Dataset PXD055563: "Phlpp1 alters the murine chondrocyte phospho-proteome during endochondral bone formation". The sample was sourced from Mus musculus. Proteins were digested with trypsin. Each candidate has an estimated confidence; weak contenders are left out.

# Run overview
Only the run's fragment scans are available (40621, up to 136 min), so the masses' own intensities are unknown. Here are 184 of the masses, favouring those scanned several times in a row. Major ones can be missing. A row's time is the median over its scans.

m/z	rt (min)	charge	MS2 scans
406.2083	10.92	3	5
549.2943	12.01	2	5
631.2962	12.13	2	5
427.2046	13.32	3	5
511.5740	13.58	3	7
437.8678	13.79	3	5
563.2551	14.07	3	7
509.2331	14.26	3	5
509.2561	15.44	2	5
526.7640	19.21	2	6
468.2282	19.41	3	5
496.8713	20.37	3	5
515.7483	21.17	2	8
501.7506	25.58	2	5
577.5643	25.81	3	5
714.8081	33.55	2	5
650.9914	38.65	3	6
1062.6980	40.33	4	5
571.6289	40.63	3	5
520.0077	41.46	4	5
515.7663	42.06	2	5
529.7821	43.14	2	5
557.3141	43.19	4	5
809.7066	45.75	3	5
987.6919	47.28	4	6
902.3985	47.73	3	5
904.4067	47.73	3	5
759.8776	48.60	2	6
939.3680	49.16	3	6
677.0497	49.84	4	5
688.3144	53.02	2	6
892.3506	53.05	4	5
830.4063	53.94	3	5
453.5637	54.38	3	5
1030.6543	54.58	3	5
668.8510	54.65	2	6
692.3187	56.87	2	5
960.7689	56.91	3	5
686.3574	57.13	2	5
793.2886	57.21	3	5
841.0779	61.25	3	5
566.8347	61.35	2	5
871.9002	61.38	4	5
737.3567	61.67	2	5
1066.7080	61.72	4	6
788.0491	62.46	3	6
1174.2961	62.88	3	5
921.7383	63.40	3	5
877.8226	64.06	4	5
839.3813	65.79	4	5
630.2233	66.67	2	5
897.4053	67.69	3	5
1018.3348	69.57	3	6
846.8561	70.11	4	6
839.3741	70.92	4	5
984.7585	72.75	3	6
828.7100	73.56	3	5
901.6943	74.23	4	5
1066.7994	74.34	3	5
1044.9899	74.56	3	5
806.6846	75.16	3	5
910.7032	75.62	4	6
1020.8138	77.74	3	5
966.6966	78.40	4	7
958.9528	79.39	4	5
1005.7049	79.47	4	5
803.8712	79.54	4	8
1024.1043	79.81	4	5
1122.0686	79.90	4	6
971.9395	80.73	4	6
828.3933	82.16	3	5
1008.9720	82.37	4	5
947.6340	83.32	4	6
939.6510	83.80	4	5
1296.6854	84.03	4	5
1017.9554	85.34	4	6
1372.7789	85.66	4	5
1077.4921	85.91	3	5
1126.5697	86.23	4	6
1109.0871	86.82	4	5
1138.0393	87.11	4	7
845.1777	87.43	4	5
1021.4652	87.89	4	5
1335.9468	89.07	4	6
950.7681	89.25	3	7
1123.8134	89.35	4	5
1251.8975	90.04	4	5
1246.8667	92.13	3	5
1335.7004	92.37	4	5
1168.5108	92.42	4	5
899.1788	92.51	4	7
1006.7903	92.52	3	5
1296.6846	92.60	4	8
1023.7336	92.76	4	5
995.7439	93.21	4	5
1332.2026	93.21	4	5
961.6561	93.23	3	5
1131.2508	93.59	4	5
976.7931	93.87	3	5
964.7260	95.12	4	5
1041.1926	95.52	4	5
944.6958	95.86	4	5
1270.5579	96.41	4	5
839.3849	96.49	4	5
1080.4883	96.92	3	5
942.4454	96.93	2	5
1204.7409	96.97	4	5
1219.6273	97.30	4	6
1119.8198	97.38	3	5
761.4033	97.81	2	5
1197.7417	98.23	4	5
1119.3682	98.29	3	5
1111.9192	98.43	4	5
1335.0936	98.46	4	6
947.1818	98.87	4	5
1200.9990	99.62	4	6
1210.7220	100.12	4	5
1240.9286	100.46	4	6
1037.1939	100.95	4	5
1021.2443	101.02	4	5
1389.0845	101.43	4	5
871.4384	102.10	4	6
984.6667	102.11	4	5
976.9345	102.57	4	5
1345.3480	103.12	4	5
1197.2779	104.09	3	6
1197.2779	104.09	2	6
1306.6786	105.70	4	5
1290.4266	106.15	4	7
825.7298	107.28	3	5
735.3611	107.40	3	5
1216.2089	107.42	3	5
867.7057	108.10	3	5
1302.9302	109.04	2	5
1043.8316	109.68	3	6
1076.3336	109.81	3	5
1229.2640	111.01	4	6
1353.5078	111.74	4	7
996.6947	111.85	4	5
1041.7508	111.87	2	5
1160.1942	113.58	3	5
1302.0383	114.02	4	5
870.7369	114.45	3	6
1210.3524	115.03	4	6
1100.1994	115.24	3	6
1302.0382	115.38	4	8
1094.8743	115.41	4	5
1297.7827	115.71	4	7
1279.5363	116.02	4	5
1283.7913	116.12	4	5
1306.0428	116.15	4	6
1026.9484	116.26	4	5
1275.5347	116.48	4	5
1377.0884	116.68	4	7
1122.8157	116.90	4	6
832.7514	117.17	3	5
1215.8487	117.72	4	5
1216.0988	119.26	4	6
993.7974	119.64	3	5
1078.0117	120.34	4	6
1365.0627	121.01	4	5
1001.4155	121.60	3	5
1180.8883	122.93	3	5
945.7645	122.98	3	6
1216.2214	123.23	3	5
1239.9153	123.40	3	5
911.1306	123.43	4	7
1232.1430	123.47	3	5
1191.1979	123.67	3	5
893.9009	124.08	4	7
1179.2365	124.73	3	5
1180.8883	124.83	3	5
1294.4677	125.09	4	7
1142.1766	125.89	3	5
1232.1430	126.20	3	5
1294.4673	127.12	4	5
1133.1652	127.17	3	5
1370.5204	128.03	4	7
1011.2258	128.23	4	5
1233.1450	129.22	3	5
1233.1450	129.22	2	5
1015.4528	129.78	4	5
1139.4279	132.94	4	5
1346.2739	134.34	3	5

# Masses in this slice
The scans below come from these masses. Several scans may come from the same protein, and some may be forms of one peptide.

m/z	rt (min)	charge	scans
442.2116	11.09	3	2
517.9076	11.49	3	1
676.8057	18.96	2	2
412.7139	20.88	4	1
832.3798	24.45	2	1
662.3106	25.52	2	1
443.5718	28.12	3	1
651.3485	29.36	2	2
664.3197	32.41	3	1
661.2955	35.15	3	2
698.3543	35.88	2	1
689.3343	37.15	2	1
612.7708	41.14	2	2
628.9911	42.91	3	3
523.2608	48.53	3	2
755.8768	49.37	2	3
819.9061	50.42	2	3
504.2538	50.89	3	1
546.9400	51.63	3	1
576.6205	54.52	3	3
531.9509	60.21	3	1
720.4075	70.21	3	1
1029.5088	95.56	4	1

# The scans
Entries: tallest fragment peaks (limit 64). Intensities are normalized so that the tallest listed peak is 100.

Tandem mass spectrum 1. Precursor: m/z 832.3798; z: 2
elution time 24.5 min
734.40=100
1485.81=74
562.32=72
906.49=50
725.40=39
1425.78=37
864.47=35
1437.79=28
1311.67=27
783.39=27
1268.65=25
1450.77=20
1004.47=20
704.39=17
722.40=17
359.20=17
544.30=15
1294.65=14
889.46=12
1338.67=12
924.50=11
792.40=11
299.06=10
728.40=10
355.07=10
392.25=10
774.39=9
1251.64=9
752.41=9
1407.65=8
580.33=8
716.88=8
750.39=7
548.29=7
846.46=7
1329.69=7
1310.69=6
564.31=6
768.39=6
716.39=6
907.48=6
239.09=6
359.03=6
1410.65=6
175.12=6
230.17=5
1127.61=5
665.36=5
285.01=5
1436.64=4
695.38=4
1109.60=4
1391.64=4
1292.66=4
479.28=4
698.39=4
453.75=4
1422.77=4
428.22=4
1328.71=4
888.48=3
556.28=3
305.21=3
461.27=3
Fragment ions: y(1)+ (175.12) | tag ion (305.21) | b(1)+ (392.25) | y(4)-H3PO4+ (428.22) | y(8)-H3PO4++ (453.75) | b(2)-H2O+ (461.27) | b(2)+ (479.28) | y(5)-H3PO4+ (556.28) | b(3)-H3PO4+ (562.32) | b(8)-H3PO4++ (564.31) | p-H3PO4++ (783.39) | y(8)-H3PO4+ (906.49) | y(8)+ (1004.47) | b(8)-H3PO4+ (1127.61)
Interpretation: (tmtpro)-SST(ph)PPRQSPS(ph)R
Chance of being right: 0.70
Other possibilities: (tmtpro)-SST(ph)PPRQS(ph)PSR (0.25)
These differ only in where the modification sits.

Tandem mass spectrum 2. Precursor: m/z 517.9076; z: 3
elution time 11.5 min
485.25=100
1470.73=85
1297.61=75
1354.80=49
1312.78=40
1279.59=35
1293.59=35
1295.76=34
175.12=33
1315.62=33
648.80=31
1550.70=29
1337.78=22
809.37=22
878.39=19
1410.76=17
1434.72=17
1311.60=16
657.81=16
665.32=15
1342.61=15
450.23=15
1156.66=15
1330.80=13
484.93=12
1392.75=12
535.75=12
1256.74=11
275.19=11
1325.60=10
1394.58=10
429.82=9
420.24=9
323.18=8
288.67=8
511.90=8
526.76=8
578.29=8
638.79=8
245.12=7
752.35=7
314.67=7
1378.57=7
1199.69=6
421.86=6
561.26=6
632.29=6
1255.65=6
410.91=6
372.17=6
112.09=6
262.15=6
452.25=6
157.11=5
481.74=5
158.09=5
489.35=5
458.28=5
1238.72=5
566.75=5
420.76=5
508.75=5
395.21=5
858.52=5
Fragment ions: Imm-R-NH3 (112.09) | y(1)-H2O+ (157.11) | y(1)-NH3+ (158.09) | y(1)+ (175.12) | y(2)-NH3+ (245.12) | y(2)+ (262.15) | b(2)++ (288.67) | b(3)-H3PO4++ (323.18) | b(3)++ (372.17) | b(5)-H3PO4++ (395.21) | b(1)+ (420.24) | y(4)+ (450.23) | p-H3PO4+++ (485.25) | p-H2O+++ (511.90) | y(5)-NH3+ (561.26) | y(5)+ (578.29) | y(6)+ (665.32) | y(7)+ (752.35) | y(8)+ (809.37) | y(9)-H3PO4+ (878.39)
Interpretation: (tmtpro)-DRS(ph)GSSQSTSR
Chance of being right: 0.99

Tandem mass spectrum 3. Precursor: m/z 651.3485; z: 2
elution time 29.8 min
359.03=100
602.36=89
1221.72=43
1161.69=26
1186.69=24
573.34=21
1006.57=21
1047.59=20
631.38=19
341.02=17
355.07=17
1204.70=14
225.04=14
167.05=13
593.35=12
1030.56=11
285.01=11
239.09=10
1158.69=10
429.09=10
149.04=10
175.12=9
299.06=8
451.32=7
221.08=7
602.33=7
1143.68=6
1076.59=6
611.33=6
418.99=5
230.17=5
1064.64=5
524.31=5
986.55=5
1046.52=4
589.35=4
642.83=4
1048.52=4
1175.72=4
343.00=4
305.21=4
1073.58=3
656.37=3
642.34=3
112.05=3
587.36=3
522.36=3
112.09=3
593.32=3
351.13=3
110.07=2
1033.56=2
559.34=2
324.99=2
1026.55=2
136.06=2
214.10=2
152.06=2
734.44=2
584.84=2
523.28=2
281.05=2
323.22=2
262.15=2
Fragment ions: Imm-R-NH3 (112.09) | y(1)+ (175.12) | y(2)+ (262.15) | tag ion (305.21) | y(5)+ (573.34) | p-H3PO4++ (602.36) | b(3)-H3PO4+ (631.38) | p-H2O++ (642.34) | p-NH3++ (642.83) | y(6)-H3PO4+ (656.37)
Interpretation: (tmtpro)-SRT(ph)PLTSR
Chance of being right: 0.80
Other possibilities: (tmtpro)-S(ph)RTPLTSR (0.15)
These differ only in where the modification sits.

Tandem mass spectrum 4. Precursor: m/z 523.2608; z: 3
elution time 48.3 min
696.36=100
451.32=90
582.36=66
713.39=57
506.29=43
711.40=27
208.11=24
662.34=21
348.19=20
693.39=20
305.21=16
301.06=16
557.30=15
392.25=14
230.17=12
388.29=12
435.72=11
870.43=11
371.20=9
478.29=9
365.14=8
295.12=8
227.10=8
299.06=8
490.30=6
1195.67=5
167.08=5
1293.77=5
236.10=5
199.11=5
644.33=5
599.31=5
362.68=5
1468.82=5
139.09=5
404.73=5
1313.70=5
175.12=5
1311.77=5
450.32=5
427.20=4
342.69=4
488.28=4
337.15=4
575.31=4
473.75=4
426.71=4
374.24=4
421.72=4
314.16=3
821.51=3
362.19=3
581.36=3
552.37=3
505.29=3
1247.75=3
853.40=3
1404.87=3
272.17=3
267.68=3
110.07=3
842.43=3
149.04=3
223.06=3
Fragment ions: tag ion (305.21) | b(1)+ (392.25) | y(4)++ (404.73) | y(1)+ (451.32) | a(2)+ (478.29) | b(2)-H2O+ (488.28) | b(2)+ (506.29) | b(3)-H2O+ (575.31) | y(2)+ (582.36) | b(4)-H3PO4+ (662.34) | y(3)-H2O+ (693.39) | y(3)+ (711.40)
Interpretation: (tmtpro)-SNSS(ph)PEMK(tmtpro)
Chance of being right: 0.65
Other possibilities: (tmtpro)-SNS(ph)SPEMK(tmtpro) (0.35)
These differ only in where the modification sits.

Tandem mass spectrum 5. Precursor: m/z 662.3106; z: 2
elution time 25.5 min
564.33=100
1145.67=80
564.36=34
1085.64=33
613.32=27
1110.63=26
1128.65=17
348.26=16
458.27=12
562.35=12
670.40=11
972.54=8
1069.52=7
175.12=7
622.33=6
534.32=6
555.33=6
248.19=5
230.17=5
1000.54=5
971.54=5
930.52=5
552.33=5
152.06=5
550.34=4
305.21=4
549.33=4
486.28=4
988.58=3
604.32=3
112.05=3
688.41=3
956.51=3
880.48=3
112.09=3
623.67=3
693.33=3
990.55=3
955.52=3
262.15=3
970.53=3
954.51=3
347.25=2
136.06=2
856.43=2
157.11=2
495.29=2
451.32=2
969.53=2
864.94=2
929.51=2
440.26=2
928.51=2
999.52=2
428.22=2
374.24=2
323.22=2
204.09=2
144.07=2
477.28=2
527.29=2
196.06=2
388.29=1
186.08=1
Fragment ions: Imm-R-NH3 (112.09) | y(1)-H2O+ (157.11) | y(1)+ (175.12) | y(2)+ (262.15) | tag ion (305.21) | y(4)-H2O+ (440.26) | y(4)+ (458.27) | y(5)-H3PO4+ (527.29) | p-H3PO4++ (613.32)
Interpretation: (tmtpro)-S(ph)RAS(ph)PVSR
Chance of being right: 0.85
Other possibilities: something else (0.15)

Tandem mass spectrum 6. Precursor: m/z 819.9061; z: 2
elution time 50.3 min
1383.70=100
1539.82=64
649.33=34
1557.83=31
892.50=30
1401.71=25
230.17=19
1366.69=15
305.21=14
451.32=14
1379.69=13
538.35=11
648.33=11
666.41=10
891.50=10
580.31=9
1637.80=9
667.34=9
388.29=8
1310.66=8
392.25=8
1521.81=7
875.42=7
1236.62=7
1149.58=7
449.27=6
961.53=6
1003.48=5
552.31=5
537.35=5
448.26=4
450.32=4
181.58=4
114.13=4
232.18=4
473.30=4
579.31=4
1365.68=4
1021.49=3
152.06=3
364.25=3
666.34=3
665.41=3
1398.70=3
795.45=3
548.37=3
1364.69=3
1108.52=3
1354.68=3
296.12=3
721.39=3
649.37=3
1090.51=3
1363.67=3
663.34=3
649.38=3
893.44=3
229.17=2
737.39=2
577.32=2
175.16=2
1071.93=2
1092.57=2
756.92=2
Fragment ions: tag ion (305.21) | a(1)+ (364.25) | b(1)+ (392.25) | b(2)+ (449.27) | y(1)+ (451.32) | y(2)+ (538.35) | a(3)+ (552.31) | b(3)+ (580.31) | b(4)-H3PO4+ (649.33) | y(3)-NH3+ (649.38) | y(3)+ (666.41) | y(4)+ (795.45) | b(6)-H3PO4+ (875.42) | y(5)+ (892.50) | y(6)-H3PO4+ (961.53) | b(7)-H3PO4+ (1003.48) | b(8)-H3PO4+ (1090.51) | y(7)-H3PO4+ (1092.57) | y(8)-H3PO4+ (1149.58)
Interpretation: (tmtpro)-SGMS(ph)PEQSK(tmtpro)
Chance of being right: 0.99

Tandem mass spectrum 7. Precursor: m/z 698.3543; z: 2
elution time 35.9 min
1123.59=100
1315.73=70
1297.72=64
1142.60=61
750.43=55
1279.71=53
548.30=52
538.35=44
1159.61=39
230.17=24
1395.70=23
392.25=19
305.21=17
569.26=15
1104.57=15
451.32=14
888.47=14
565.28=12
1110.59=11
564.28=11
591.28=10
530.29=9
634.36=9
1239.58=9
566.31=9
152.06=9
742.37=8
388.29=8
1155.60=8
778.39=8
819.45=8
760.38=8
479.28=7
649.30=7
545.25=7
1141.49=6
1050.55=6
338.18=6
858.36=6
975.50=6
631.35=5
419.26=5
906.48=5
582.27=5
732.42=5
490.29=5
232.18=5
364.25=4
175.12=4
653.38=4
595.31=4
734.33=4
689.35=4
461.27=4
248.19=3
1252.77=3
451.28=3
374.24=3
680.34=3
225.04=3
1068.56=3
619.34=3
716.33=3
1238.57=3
Fragment ions: tag ion (305.21) | a(1)+ (364.25) | b(1)+ (392.25) | a(2)+ (451.28) | y(1)+ (451.32) | b(2)-H2O+ (461.27) | b(2)+ (479.28) | y(2)+ (538.35) | b(3)-H3PO4+ (548.30) | y(3)+ (653.38) | p-H2O++ (689.35) | y(4)-H2O+ (732.42) | y(4)+ (750.43) | b(5)-H3PO4+ (760.38) | y(5)-H3PO4+ (819.45) | b(5)+ (858.36) | y(6)-H3PO4+ (906.48) | p+ (1395.70)
Interpretation: (tmtpro)-SSS(ph)PDSK(tmtpro)
Chance of being right: 0.99

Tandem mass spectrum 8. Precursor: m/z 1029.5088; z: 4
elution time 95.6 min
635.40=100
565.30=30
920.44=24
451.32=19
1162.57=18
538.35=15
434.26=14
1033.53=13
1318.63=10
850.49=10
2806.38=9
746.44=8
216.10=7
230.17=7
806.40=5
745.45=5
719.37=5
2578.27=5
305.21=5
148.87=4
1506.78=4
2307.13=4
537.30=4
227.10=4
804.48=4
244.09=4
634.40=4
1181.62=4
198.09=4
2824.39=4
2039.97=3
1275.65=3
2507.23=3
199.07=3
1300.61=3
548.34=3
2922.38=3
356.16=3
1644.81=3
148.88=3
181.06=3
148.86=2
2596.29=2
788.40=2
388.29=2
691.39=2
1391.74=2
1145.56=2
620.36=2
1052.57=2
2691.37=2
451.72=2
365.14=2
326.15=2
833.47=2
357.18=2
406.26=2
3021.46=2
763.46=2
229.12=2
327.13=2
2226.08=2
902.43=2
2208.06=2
Fragment ions: int(QS-H2O) (198.09) | int(QS) (216.10) | int(PE) (227.10) | int(EV) (229.12) | int(DQ) (244.09) | tag ion (305.21) | int(PGSN) (356.16) | int(NIE) (357.18) | a(1)+ (406.26) | b(1)+ (434.26) | y(1)+ (451.32) | a(2)+ (537.30) | y(2)+ (538.35) | b(2)+ (565.30) | y(3)+ (635.40) | b(4)+ (719.37) | y(4)-H2O+ (745.45) | y(4)-NH3+ (746.44) | y(4)+ (763.46) | b(5)-H2O+ (788.40) | b(5)+ (806.40) | y(5)-NH3+ (833.47) | y(5)+ (850.49) | b(6)-H2O+ (902.43) | b(6)+ (920.44) | b(7)+ (1033.53) | b(8)-NH3+ (1145.56) | b(8)+ (1162.57) | b(10)-H3PO4+ (1318.63) | b(18)-H3PO4+ (2226.08) | b(22)-H3PO4+ (2596.29) | b(24)-H3PO4+ (2824.39) | b(24)+ (2922.38)
Interpretation: (tmtpro)-EMPGSNIESS(ph)PEVEERPAVLSALDQSQSQPSK(tmtpro)
Chance of being right: 0.75
Other possibilities: (tmtpro)-EMPGSNIES(ph)SPEVEERPAVLSALDQSQSQPSK(tmtpro) (0.10); (tmtpro)-EMPGSNIESSPEVEERPAVLS(ph)ALDQSQSQPSK(tmtpro) (0.05); (tmtpro)-EMPGSNIESSPEVEERPAVLSALDQS(ph)QSQPSK(tmtpro) (0.05)
These differ only in where the modification sits.

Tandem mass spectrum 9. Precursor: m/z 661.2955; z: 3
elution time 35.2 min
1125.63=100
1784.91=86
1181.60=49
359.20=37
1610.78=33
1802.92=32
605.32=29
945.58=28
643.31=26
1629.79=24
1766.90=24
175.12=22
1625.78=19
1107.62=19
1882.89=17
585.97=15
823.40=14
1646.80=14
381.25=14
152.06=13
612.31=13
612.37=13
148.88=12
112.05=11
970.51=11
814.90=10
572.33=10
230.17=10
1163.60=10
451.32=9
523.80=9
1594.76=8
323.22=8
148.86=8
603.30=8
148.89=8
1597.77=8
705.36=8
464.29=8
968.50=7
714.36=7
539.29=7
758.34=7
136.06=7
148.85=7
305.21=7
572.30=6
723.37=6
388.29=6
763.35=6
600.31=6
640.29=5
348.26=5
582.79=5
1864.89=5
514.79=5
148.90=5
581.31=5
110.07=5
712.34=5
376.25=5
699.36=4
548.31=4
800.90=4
Fragment ions: y(1)+ (175.12) | tag ion (305.21) | y(3)+ (359.20) | b(8)-H3PO4++ (514.79) | int(PGLRD) (539.29) | b(9)-H3PO4++ (572.30) | b(4)-H3PO4+ (605.32) | y(12)++ (640.29) | y(7)-H3PO4+ (643.31) | y(8)-H3PO4+ (758.34) | b(13)-H3PO4++ (763.35) | y(12)-H3PO4+ (1181.60)
Interpretation: (tmtpro)-SGSS(ph)PGLRDGSGT(ph)PSR
Chance of being right: 0.60
Other possibilities: (tmtpro)-SGSS(ph)PGLRDGS(ph)GTPSR (0.10); (tmtpro)-S(ph)GSSPGLRDGSGT(ph)PSR (0.10); something else (0.20)
These differ only in where the modification sits.

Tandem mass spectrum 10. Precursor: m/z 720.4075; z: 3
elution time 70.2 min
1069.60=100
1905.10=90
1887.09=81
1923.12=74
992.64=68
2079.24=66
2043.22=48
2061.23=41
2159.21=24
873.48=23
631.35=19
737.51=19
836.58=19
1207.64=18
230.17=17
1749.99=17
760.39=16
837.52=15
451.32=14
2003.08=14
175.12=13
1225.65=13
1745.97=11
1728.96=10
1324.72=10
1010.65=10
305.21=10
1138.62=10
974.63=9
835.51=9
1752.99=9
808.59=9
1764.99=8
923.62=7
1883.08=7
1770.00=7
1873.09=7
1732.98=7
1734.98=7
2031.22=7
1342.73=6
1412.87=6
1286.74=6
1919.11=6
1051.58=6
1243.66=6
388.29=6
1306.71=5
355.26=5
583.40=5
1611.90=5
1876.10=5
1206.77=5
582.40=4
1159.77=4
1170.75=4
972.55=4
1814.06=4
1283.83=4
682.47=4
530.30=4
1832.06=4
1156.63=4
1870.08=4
Fragment ions: y(1)+ (175.12) | tag ion (305.21) | y(4)+ (530.30) | y(5)+ (631.35) | b(1)+ (737.51) | y(6)+ (760.39) | a(2)+ (808.59) | b(2)+ (836.58) | y(7)+ (873.48) | b(3)+ (923.62) | y(8)+ (972.55) | b(4)-H3PO4+ (992.64) | y(9)-H2O+ (1051.58) | y(9)+ (1069.60) | y(10)-H3PO4+ (1138.62) | y(11)-H3PO4+ (1225.65) | b(6)+ (1286.74) | y(12)-H3PO4+ (1324.72) | b(9)-H2O+ (1611.90) | b(10)+ (1728.96) | p+ (2159.21)
Interpretation: (tmtpro)-K(tmtpro)VSS(ph)PVLETVQQR
Chance of being right: 0.98

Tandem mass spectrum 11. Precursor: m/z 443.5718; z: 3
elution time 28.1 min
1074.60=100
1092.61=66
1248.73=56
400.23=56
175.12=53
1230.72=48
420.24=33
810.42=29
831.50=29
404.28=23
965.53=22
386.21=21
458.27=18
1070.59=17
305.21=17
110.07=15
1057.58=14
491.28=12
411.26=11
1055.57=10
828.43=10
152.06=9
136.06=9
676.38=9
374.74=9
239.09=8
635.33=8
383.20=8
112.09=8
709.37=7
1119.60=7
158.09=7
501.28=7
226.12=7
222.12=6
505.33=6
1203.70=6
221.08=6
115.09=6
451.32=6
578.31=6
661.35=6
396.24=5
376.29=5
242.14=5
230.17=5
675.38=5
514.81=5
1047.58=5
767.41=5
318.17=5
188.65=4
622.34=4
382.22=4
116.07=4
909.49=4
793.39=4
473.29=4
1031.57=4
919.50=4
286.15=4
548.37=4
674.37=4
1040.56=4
Fragment ions: Imm-R-NH3 (112.09) | y(1)-NH3+ (158.09) | y(1)+ (175.12) | y(4)-H3PO4++ (242.14) | y(2)-NH3+ (286.15) | tag ion (305.21) | b(4)++ (374.74) | a(1)+ (376.29) | y(3)-H2O+ (382.22) | y(3)-NH3+ (383.20) | y(3)+ (400.23) | b(1)+ (404.28) | b(2)+ (505.33) | b(5)-H3PO4+ (831.50)
Interpretation: (tmtpro)-VTSRT(ph)PQR
Chance of being right: 0.75
Other possibilities: (tmtpro)-VTS(ph)RTPQR (0.20)
These differ only in where the modification sits.

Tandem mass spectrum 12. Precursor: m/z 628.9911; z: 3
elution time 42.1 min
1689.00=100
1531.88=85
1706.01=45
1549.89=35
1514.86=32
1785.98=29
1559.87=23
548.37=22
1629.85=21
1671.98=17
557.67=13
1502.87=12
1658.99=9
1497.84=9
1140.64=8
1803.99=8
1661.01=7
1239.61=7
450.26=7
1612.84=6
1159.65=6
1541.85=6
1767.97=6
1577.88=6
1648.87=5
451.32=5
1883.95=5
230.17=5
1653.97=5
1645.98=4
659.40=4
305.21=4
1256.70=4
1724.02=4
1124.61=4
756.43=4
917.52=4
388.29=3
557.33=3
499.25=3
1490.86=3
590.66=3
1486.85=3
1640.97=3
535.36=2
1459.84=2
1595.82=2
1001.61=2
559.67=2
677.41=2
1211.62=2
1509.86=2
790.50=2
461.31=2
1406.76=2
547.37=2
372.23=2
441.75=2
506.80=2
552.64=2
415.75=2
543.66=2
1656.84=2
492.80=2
Fragment ions: tag ion (305.21) | b(4)-H3PO4++ (372.23) | b(5)-H3PO4++ (415.75) | y(1)+ (451.32) | b(1)+ (461.31) | b(6)-H3PO4++ (499.25) | y(2)+ (548.37) | y(3)-H2O+ (659.40) | y(3)+ (677.41) | y(4)+ (790.50) | b(8)-H3PO4+ (1239.61)
Interpretation: (tmtpro)-RGS(ph)RSS(ph)IEPK(tmtpro)
Chance of being right: 0.75
Other possibilities: (tmtpro)-RGSRS(ph)S(ph)IEPK(tmtpro) (0.10); (tmtpro)-RGS(ph)RS(ph)SIEPK(tmtpro) (0.05)
These differ only in where the modification sits.

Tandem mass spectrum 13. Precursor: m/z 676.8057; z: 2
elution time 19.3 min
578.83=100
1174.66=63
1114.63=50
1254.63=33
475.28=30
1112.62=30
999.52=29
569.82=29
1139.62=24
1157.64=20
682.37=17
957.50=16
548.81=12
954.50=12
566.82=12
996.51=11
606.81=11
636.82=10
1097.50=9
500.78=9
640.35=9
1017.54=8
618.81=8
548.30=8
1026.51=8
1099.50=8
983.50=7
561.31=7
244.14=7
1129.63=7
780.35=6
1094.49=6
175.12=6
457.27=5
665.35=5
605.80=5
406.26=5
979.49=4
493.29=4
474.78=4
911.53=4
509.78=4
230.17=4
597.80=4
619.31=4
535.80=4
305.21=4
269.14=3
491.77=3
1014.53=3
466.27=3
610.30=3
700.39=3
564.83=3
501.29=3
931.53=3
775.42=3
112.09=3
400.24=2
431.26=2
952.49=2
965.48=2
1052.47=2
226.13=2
Fragment ions: Imm-R-NH3 (112.09) | y(1)+ (175.12) | y(2)-H3PO4+ (244.14) | tag ion (305.21) | y(3)-H3PO4+ (400.24) | b(1)+ (406.26) | b(2)-H3PO4+ (475.28) | y(6)-H3PO4+ (682.37) | y(6)+ (780.35)
Interpretation: (tmtpro)-TS(ph)PGQRS(ph)R
Chance of being right: 0.90

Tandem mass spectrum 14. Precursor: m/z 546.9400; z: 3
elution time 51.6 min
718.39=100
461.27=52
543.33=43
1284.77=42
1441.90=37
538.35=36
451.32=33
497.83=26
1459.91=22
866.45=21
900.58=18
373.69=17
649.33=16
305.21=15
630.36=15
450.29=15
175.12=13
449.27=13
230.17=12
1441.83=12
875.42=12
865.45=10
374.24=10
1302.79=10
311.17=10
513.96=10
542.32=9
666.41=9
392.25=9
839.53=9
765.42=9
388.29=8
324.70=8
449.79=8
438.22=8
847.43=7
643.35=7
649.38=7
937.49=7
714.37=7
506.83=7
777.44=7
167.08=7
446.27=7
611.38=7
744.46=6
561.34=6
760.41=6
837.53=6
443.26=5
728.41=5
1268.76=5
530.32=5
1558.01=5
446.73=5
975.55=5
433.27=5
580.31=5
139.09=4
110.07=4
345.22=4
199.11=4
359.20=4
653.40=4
The same neutral mass as scan 6, in a different charge state. Shared peaks include that scan's b(1)+, b(2)+, b(3)+, y(1)+, y(2)+ and y(3)+.
Fragment ions: tag ion (305.21) | y(3)-H2O++ (324.70) | b(1)+ (392.25) | b(2)+ (449.27) | y(1)+ (451.32) | y(2)+ (538.35) | b(3)+ (580.31) | b(4)-H3PO4+ (649.33) | y(3)-NH3+ (649.38) | y(3)+ (666.41) | y(4)-H2O+ (777.44) | b(6)-H3PO4+ (875.42)
Interpretation: (tmtpro)-SGMS(ph)PEQSK(tmtpro)
Chance of being right: 0.99

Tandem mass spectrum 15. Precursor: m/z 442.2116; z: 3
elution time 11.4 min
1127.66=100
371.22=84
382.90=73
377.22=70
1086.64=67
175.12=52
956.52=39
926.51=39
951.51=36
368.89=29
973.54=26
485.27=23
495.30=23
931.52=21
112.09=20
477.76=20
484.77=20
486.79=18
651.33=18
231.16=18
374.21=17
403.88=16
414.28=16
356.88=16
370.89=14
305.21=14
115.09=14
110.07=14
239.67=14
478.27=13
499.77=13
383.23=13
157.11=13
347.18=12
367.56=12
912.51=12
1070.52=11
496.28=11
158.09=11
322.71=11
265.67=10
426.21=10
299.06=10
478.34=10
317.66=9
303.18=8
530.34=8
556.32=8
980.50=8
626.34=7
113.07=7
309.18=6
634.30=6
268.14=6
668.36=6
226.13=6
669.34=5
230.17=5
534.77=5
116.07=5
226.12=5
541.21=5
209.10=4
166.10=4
Fragment ions: Imm-R-NH3 (112.09) | y(1)-H2O+ (157.11) | y(1)-NH3+ (158.09) | y(1)+ (175.12) | b(1)++ (231.16) | b(2)-H3PO4++ (265.67) | y(2)+ (303.18) | tag ion (305.21) | y(3)+ (374.21) | b(2)-H3PO4+ (530.34) | y(4)+ (541.21)
Interpretation: (tmtpro)-RS(ph)RS(ph)AQR
Chance of being right: 0.90

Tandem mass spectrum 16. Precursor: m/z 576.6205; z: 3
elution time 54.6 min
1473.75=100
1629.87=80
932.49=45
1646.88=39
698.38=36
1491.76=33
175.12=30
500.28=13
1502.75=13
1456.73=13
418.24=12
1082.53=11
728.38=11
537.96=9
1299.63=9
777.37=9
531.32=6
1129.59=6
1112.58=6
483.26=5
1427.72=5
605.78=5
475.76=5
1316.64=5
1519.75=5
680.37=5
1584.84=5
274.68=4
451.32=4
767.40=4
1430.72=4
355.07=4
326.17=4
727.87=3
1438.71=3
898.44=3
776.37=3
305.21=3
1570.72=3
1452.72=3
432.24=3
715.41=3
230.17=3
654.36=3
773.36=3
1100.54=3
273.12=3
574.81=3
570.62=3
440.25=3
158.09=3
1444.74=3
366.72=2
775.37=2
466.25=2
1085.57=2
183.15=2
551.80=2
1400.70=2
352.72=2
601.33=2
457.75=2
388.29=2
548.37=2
Fragment ions: y(1)-NH3+ (158.09) | y(1)+ (175.12) | y(2)-NH3+ (273.12) | b(2)++ (274.68) | tag ion (305.21) | int(PLD) (326.17) | b(4)++ (366.72) | b(5)++ (432.24) | y(4)-NH3+ (483.26) | y(4)+ (500.28) | b(2)-NH3+ (531.32) | p-H2O+++ (570.62) | y(5)+ (601.33) | b(8)-H2O++ (605.78) | y(6)-H2O+ (680.37) | y(6)+ (698.38) | b(4)-NH3+ (715.41) | b(11)-H3PO4++ (728.38) | y(7)-H3PO4+ (767.40) | b(11)++ (777.37) | y(8)-H3PO4+ (898.44) | b(6)-H3PO4+ (932.49) | y(10)-H3PO4+ (1082.53) | b(10)+ (1438.71)
Interpretation: (tmtpro)-SRPSMS(ph)PTPLDR
Chance of being right: 0.99

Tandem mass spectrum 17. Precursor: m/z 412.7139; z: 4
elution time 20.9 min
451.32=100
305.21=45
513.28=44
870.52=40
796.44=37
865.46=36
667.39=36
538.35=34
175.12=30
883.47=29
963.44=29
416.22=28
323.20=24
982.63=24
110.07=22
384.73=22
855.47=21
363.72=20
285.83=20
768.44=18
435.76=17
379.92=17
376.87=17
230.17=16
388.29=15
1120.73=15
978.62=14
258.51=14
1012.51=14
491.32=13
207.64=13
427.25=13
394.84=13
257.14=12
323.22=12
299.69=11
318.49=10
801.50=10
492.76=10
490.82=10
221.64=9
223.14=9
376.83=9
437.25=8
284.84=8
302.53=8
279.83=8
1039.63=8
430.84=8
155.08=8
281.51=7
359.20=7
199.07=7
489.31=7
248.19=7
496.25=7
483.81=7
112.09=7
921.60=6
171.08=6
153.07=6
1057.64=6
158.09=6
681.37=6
Fragment ions: Imm-H (110.07) | Imm-R-NH3 (112.09) | b(1)++ (221.64) | b(2)++ (299.69) | tag ion (305.21) | y(1)+ (451.32) | y(2)+ (538.35) | y(3)+ (667.39) | b(4)-H2O+ (796.44) | y(5)-H3PO4+ (865.46) | b(5)-H3PO4+ (883.47) | y(5)+ (963.44) | b(6)-H3PO4+ (1012.51)
Interpretation: (tmtpro)-HRSES(ph)ESK(tmtpro)
Chance of being right: 0.50
Other possibilities: (tmtpro)-HRS(ph)ESESK(tmtpro) (0.40)
These differ only in where the modification sits.

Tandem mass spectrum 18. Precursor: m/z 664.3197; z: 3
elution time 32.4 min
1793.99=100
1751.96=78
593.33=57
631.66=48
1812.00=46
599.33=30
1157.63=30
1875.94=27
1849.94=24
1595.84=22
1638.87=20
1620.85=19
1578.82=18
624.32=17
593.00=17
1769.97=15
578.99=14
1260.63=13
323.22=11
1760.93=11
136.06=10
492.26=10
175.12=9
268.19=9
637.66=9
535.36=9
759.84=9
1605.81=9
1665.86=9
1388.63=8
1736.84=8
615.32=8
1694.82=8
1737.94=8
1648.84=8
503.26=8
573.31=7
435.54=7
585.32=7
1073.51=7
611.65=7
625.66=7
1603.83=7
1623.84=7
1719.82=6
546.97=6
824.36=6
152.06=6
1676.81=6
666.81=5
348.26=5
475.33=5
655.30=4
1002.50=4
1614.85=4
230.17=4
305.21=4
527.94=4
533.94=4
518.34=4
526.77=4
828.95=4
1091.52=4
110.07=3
Fragment ions: y(1)+ (175.12) | tag ion (305.21) | y(8)++ (492.26) | b(2)+ (518.34) | y(9)-H3PO4++ (526.77) | p-H3PO4+++ (631.66)
Interpretation: (tmtpro)-GRS(ph)RS(ph)PQRPGWSR
Chance of being right: 0.80
Other possibilities: (tmtpro)-GRS(ph)RSPQRPGWS(ph)R (0.05); something else (0.15)
These differ only in where the modification sits.

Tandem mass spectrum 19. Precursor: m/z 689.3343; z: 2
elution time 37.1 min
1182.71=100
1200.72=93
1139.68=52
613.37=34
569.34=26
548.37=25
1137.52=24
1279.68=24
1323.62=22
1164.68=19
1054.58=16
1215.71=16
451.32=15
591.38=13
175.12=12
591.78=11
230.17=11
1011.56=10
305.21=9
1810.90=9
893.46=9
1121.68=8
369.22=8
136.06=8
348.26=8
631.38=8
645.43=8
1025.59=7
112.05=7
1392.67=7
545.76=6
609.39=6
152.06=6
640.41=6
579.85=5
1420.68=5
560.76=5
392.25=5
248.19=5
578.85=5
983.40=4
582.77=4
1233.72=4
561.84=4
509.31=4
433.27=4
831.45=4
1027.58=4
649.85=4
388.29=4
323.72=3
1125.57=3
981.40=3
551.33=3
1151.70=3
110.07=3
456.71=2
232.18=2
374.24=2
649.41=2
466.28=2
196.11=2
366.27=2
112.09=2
Fragment ions: Imm-R-NH3 (112.09) | y(1)+ (175.12) | tag ion (305.21) | b(1)+ (392.25) | y(5)-H3PO4+ (551.33) | b(3)-H3PO4+ (631.38)
Interpretation: (tmtpro)-SRT(ph)PPVT(ph)R
Chance of being right: 0.75
Other possibilities: (tmtpro)-S(ph)RT(ph)PPVTR (0.10); (tmtpro)-S(ph)RTPPVT(ph)R (0.10)
These differ only in where the modification sits.

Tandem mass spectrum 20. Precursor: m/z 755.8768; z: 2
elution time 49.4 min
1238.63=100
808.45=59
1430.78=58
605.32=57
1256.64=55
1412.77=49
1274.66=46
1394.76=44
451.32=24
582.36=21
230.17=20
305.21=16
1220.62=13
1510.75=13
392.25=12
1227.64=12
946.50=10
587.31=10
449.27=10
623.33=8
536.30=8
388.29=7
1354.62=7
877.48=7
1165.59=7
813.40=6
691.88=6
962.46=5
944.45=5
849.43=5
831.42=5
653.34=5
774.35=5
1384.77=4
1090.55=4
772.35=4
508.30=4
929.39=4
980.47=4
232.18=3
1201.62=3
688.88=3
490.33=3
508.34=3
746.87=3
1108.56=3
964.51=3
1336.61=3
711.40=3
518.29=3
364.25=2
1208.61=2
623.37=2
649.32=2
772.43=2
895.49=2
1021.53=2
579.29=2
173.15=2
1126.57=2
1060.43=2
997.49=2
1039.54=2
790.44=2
Fragment ions: tag ion (305.21) | a(1)+ (364.25) | b(1)+ (392.25) | b(2)+ (449.27) | y(1)+ (451.32) | a(3)+ (508.30) | b(3)-H2O+ (518.29) | b(3)+ (536.30) | y(2)+ (582.36) | b(4)-H3PO4+ (605.32) | y(3)+ (711.40) | p-H2O++ (746.87) | y(4)-H2O+ (790.44) | y(4)+ (808.45) | b(6)-H3PO4+ (831.42) | y(5)-H3PO4+ (877.48) | b(6)+ (929.39) | b(7)-H3PO4+ (962.46) | y(6)-H3PO4+ (964.51) | y(7)-H3PO4+ (1021.53) | b(7)+ (1060.43) | p+ (1510.75)
Interpretation: (tmtpro)-SGSS(ph)PEMK(tmtpro)
Chance of being right: 0.98

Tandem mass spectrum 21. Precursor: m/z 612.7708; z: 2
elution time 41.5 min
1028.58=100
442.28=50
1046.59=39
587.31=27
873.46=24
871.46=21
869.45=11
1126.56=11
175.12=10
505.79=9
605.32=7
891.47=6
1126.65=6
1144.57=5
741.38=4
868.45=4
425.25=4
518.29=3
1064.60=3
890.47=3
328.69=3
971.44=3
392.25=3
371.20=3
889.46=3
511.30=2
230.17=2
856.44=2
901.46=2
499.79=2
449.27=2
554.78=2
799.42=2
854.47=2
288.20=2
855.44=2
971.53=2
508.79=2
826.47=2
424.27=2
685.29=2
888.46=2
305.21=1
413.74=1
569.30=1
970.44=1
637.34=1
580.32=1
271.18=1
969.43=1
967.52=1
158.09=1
Fragment ions: y(1)-NH3+ (158.09) | y(1)+ (175.12) | y(2)-NH3+ (271.18) | y(2)+ (288.20) | tag ion (305.21) | b(1)+ (392.25) | y(4)-H2O+ (424.27) | y(4)-NH3+ (425.25) | y(4)+ (442.28) | b(2)+ (449.27) | y(5)-H3PO4+ (511.30) | b(3)-H3PO4+ (518.29) | b(4)-H3PO4+ (685.29)
Interpretation: (tmtpro)-SGS(ph)S(ph)PGLR
Chance of being right: 0.99

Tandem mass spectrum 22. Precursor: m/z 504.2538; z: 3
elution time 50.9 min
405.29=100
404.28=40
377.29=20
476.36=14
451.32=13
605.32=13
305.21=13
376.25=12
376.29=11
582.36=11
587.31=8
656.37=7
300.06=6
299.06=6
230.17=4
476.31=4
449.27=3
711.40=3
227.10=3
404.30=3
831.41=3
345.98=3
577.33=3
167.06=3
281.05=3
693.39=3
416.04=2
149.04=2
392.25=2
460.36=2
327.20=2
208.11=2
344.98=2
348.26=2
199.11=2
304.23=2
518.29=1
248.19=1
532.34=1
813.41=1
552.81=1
The same neutral mass as scan 20, in a different charge state, but 2 min later. Recurring here: that scan's b(1)+, b(2)+, y(1)+, y(2)+ and y(3)+.
Fragment ions: tag ion (305.21) | b(1)+ (392.25) | b(2)+ (449.27) | y(1)+ (451.32) | b(3)-H2O+ (518.29) | y(2)+ (582.36) | b(4)-H3PO4+ (605.32) | y(3)-H2O+ (693.39) | y(3)+ (711.40) | b(6)-H3PO4+ (831.41)
Interpretation: (tmtpro)-SGSS(ph)PEMK(tmtpro)
Chance of being right: 0.60
Other possibilities: (tmtpro)-SGS(ph)SPEMK(tmtpro) (0.35)
These differ only in where the modification sits.

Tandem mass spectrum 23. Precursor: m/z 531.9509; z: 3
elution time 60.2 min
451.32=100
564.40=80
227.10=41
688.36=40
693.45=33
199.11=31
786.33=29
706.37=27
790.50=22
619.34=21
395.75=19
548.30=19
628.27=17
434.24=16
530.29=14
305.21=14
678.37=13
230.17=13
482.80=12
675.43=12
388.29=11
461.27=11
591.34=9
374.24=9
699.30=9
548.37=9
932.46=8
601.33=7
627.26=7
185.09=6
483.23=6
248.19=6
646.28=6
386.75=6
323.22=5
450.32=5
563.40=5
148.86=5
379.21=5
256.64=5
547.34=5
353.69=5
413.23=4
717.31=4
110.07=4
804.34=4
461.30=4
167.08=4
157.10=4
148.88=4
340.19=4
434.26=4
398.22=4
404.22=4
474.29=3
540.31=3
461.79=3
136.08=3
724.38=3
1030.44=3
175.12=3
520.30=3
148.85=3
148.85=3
Fragment ions: int(SP-CO) (157.10) | int(SP-H2O) (167.08) | int(SP) (185.09) | int(PE-CO) (199.11) | int(PE) (227.10) | tag ion (305.21) | int(PEL) (340.19) | y(4)-H2O++ (386.75) | y(4)++ (395.75) | y(1)+ (451.32) | b(2)-H3PO4+ (461.27) | b(3)-H3PO4+ (548.30) | y(2)+ (564.40) | b(4)-H3PO4+ (619.34) | b(3)-H2O+ (628.27) | b(3)+ (646.28) | y(3)-H2O+ (675.43) | y(3)+ (693.45) | b(4)-H2O+ (699.30) | b(5)-H3PO4+ (706.37) | b(4)+ (717.31) | b(5)-H2O+ (786.33) | y(4)+ (790.50) | b(5)+ (804.34) | b(7)-H3PO4+ (932.46) | b(7)+ (1030.44)
Interpretation: (tmtpro)-S(ph)SSASPELK(tmtpro)
Chance of being right: 0.80
Other possibilities: (tmtpro)-SS(ph)SASPELK(tmtpro) (0.15)
These differ only in where the modification sits.

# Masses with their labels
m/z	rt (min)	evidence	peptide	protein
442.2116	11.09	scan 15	(tmtpro)-RS(ph)RS(ph)AQR	Srrm2
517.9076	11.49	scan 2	(tmtpro)-DRS(ph)GSSQSTSR	Srrm2
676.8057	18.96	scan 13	(tmtpro)-TS(ph)PGQRS(ph)R	Srrm2
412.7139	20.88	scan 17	(tmtpro)-HRSES(ph)ESK(tmtpro) (site uncertain)	Srrm2
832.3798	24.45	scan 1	(tmtpro)-SST(ph)PPRQSPS(ph)R (site uncertain)	Srrm2
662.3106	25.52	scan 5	(tmtpro)-S(ph)RAS(ph)PVSR	Srrm2
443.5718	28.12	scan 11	(tmtpro)-VTSRT(ph)PQR (site uncertain)	Srrm2
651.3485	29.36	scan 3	(tmtpro)-SRT(ph)PLTSR (site uncertain)	Srrm2
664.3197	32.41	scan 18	(tmtpro)-GRS(ph)RS(ph)PQRPGWSR (site uncertain)	Srrm2
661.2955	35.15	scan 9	(tmtpro)-SGSS(ph)PGLRDGSGT(ph)PSR (uncertain)	Srrm2, if the peptide is right
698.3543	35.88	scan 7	(tmtpro)-SSS(ph)PDSK(tmtpro)	Srrm2
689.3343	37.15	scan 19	(tmtpro)-SRT(ph)PPVT(ph)R (site uncertain)	Srrm2
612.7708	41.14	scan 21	(tmtpro)-SGS(ph)S(ph)PGLR	Srrm2
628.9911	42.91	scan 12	(tmtpro)-RGS(ph)RSS(ph)IEPK(tmtpro) (site uncertain)	Srrm2
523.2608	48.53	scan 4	(tmtpro)-SNSS(ph)PEMK(tmtpro) (site uncertain)	Srrm2
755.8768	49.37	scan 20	(tmtpro)-SGSS(ph)PEMK(tmtpro)	Srrm2
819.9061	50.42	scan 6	(tmtpro)-SGMS(ph)PEQSK(tmtpro)	Srrm2
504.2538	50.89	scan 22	(tmtpro)-SGSS(ph)PEMK(tmtpro) (site uncertain)	Srrm2
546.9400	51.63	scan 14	(tmtpro)-SGMS(ph)PEQSK(tmtpro)	Srrm2
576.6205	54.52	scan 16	(tmtpro)-SRPSMS(ph)PTPLDR	Srrm2
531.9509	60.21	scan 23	(tmtpro)-S(ph)SSASPELK(tmtpro) (site uncertain)	Srrm2
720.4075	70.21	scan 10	(tmtpro)-K(tmtpro)VSS(ph)PVLETVQQR	Srrm2
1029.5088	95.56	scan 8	(tmtpro)-EMPGSNIESS(ph)PEVEERPAVLSALDQSQSQPSK(tmtpro) (site uncertain)	Srrm2

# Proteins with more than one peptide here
- Scans 1, 2, 3, 4, 5, 6, 7, 8, 10, 11, 12, 13, 14, 15, 16, 17, 18, 19, 20, 21, 22 and 23: 20 peptides of Serine/arginine repetitive matrix protein 2 (Srrm2, Q8BTI8). These scans cover residues 218-225, 512-518, 529-541, 741-748, 875-885, 915-922, 944-950, 1094-1102, 1221-1252, 1357-1369, 1376-1384, 1397-1404, 1487-1494, 1554-1561, 1626-1635, 1745-1755, 1798-1805, 1866-1873, 1878-1885 and 2070-2081 of its 2703 residues. Scan 9 may belong here too.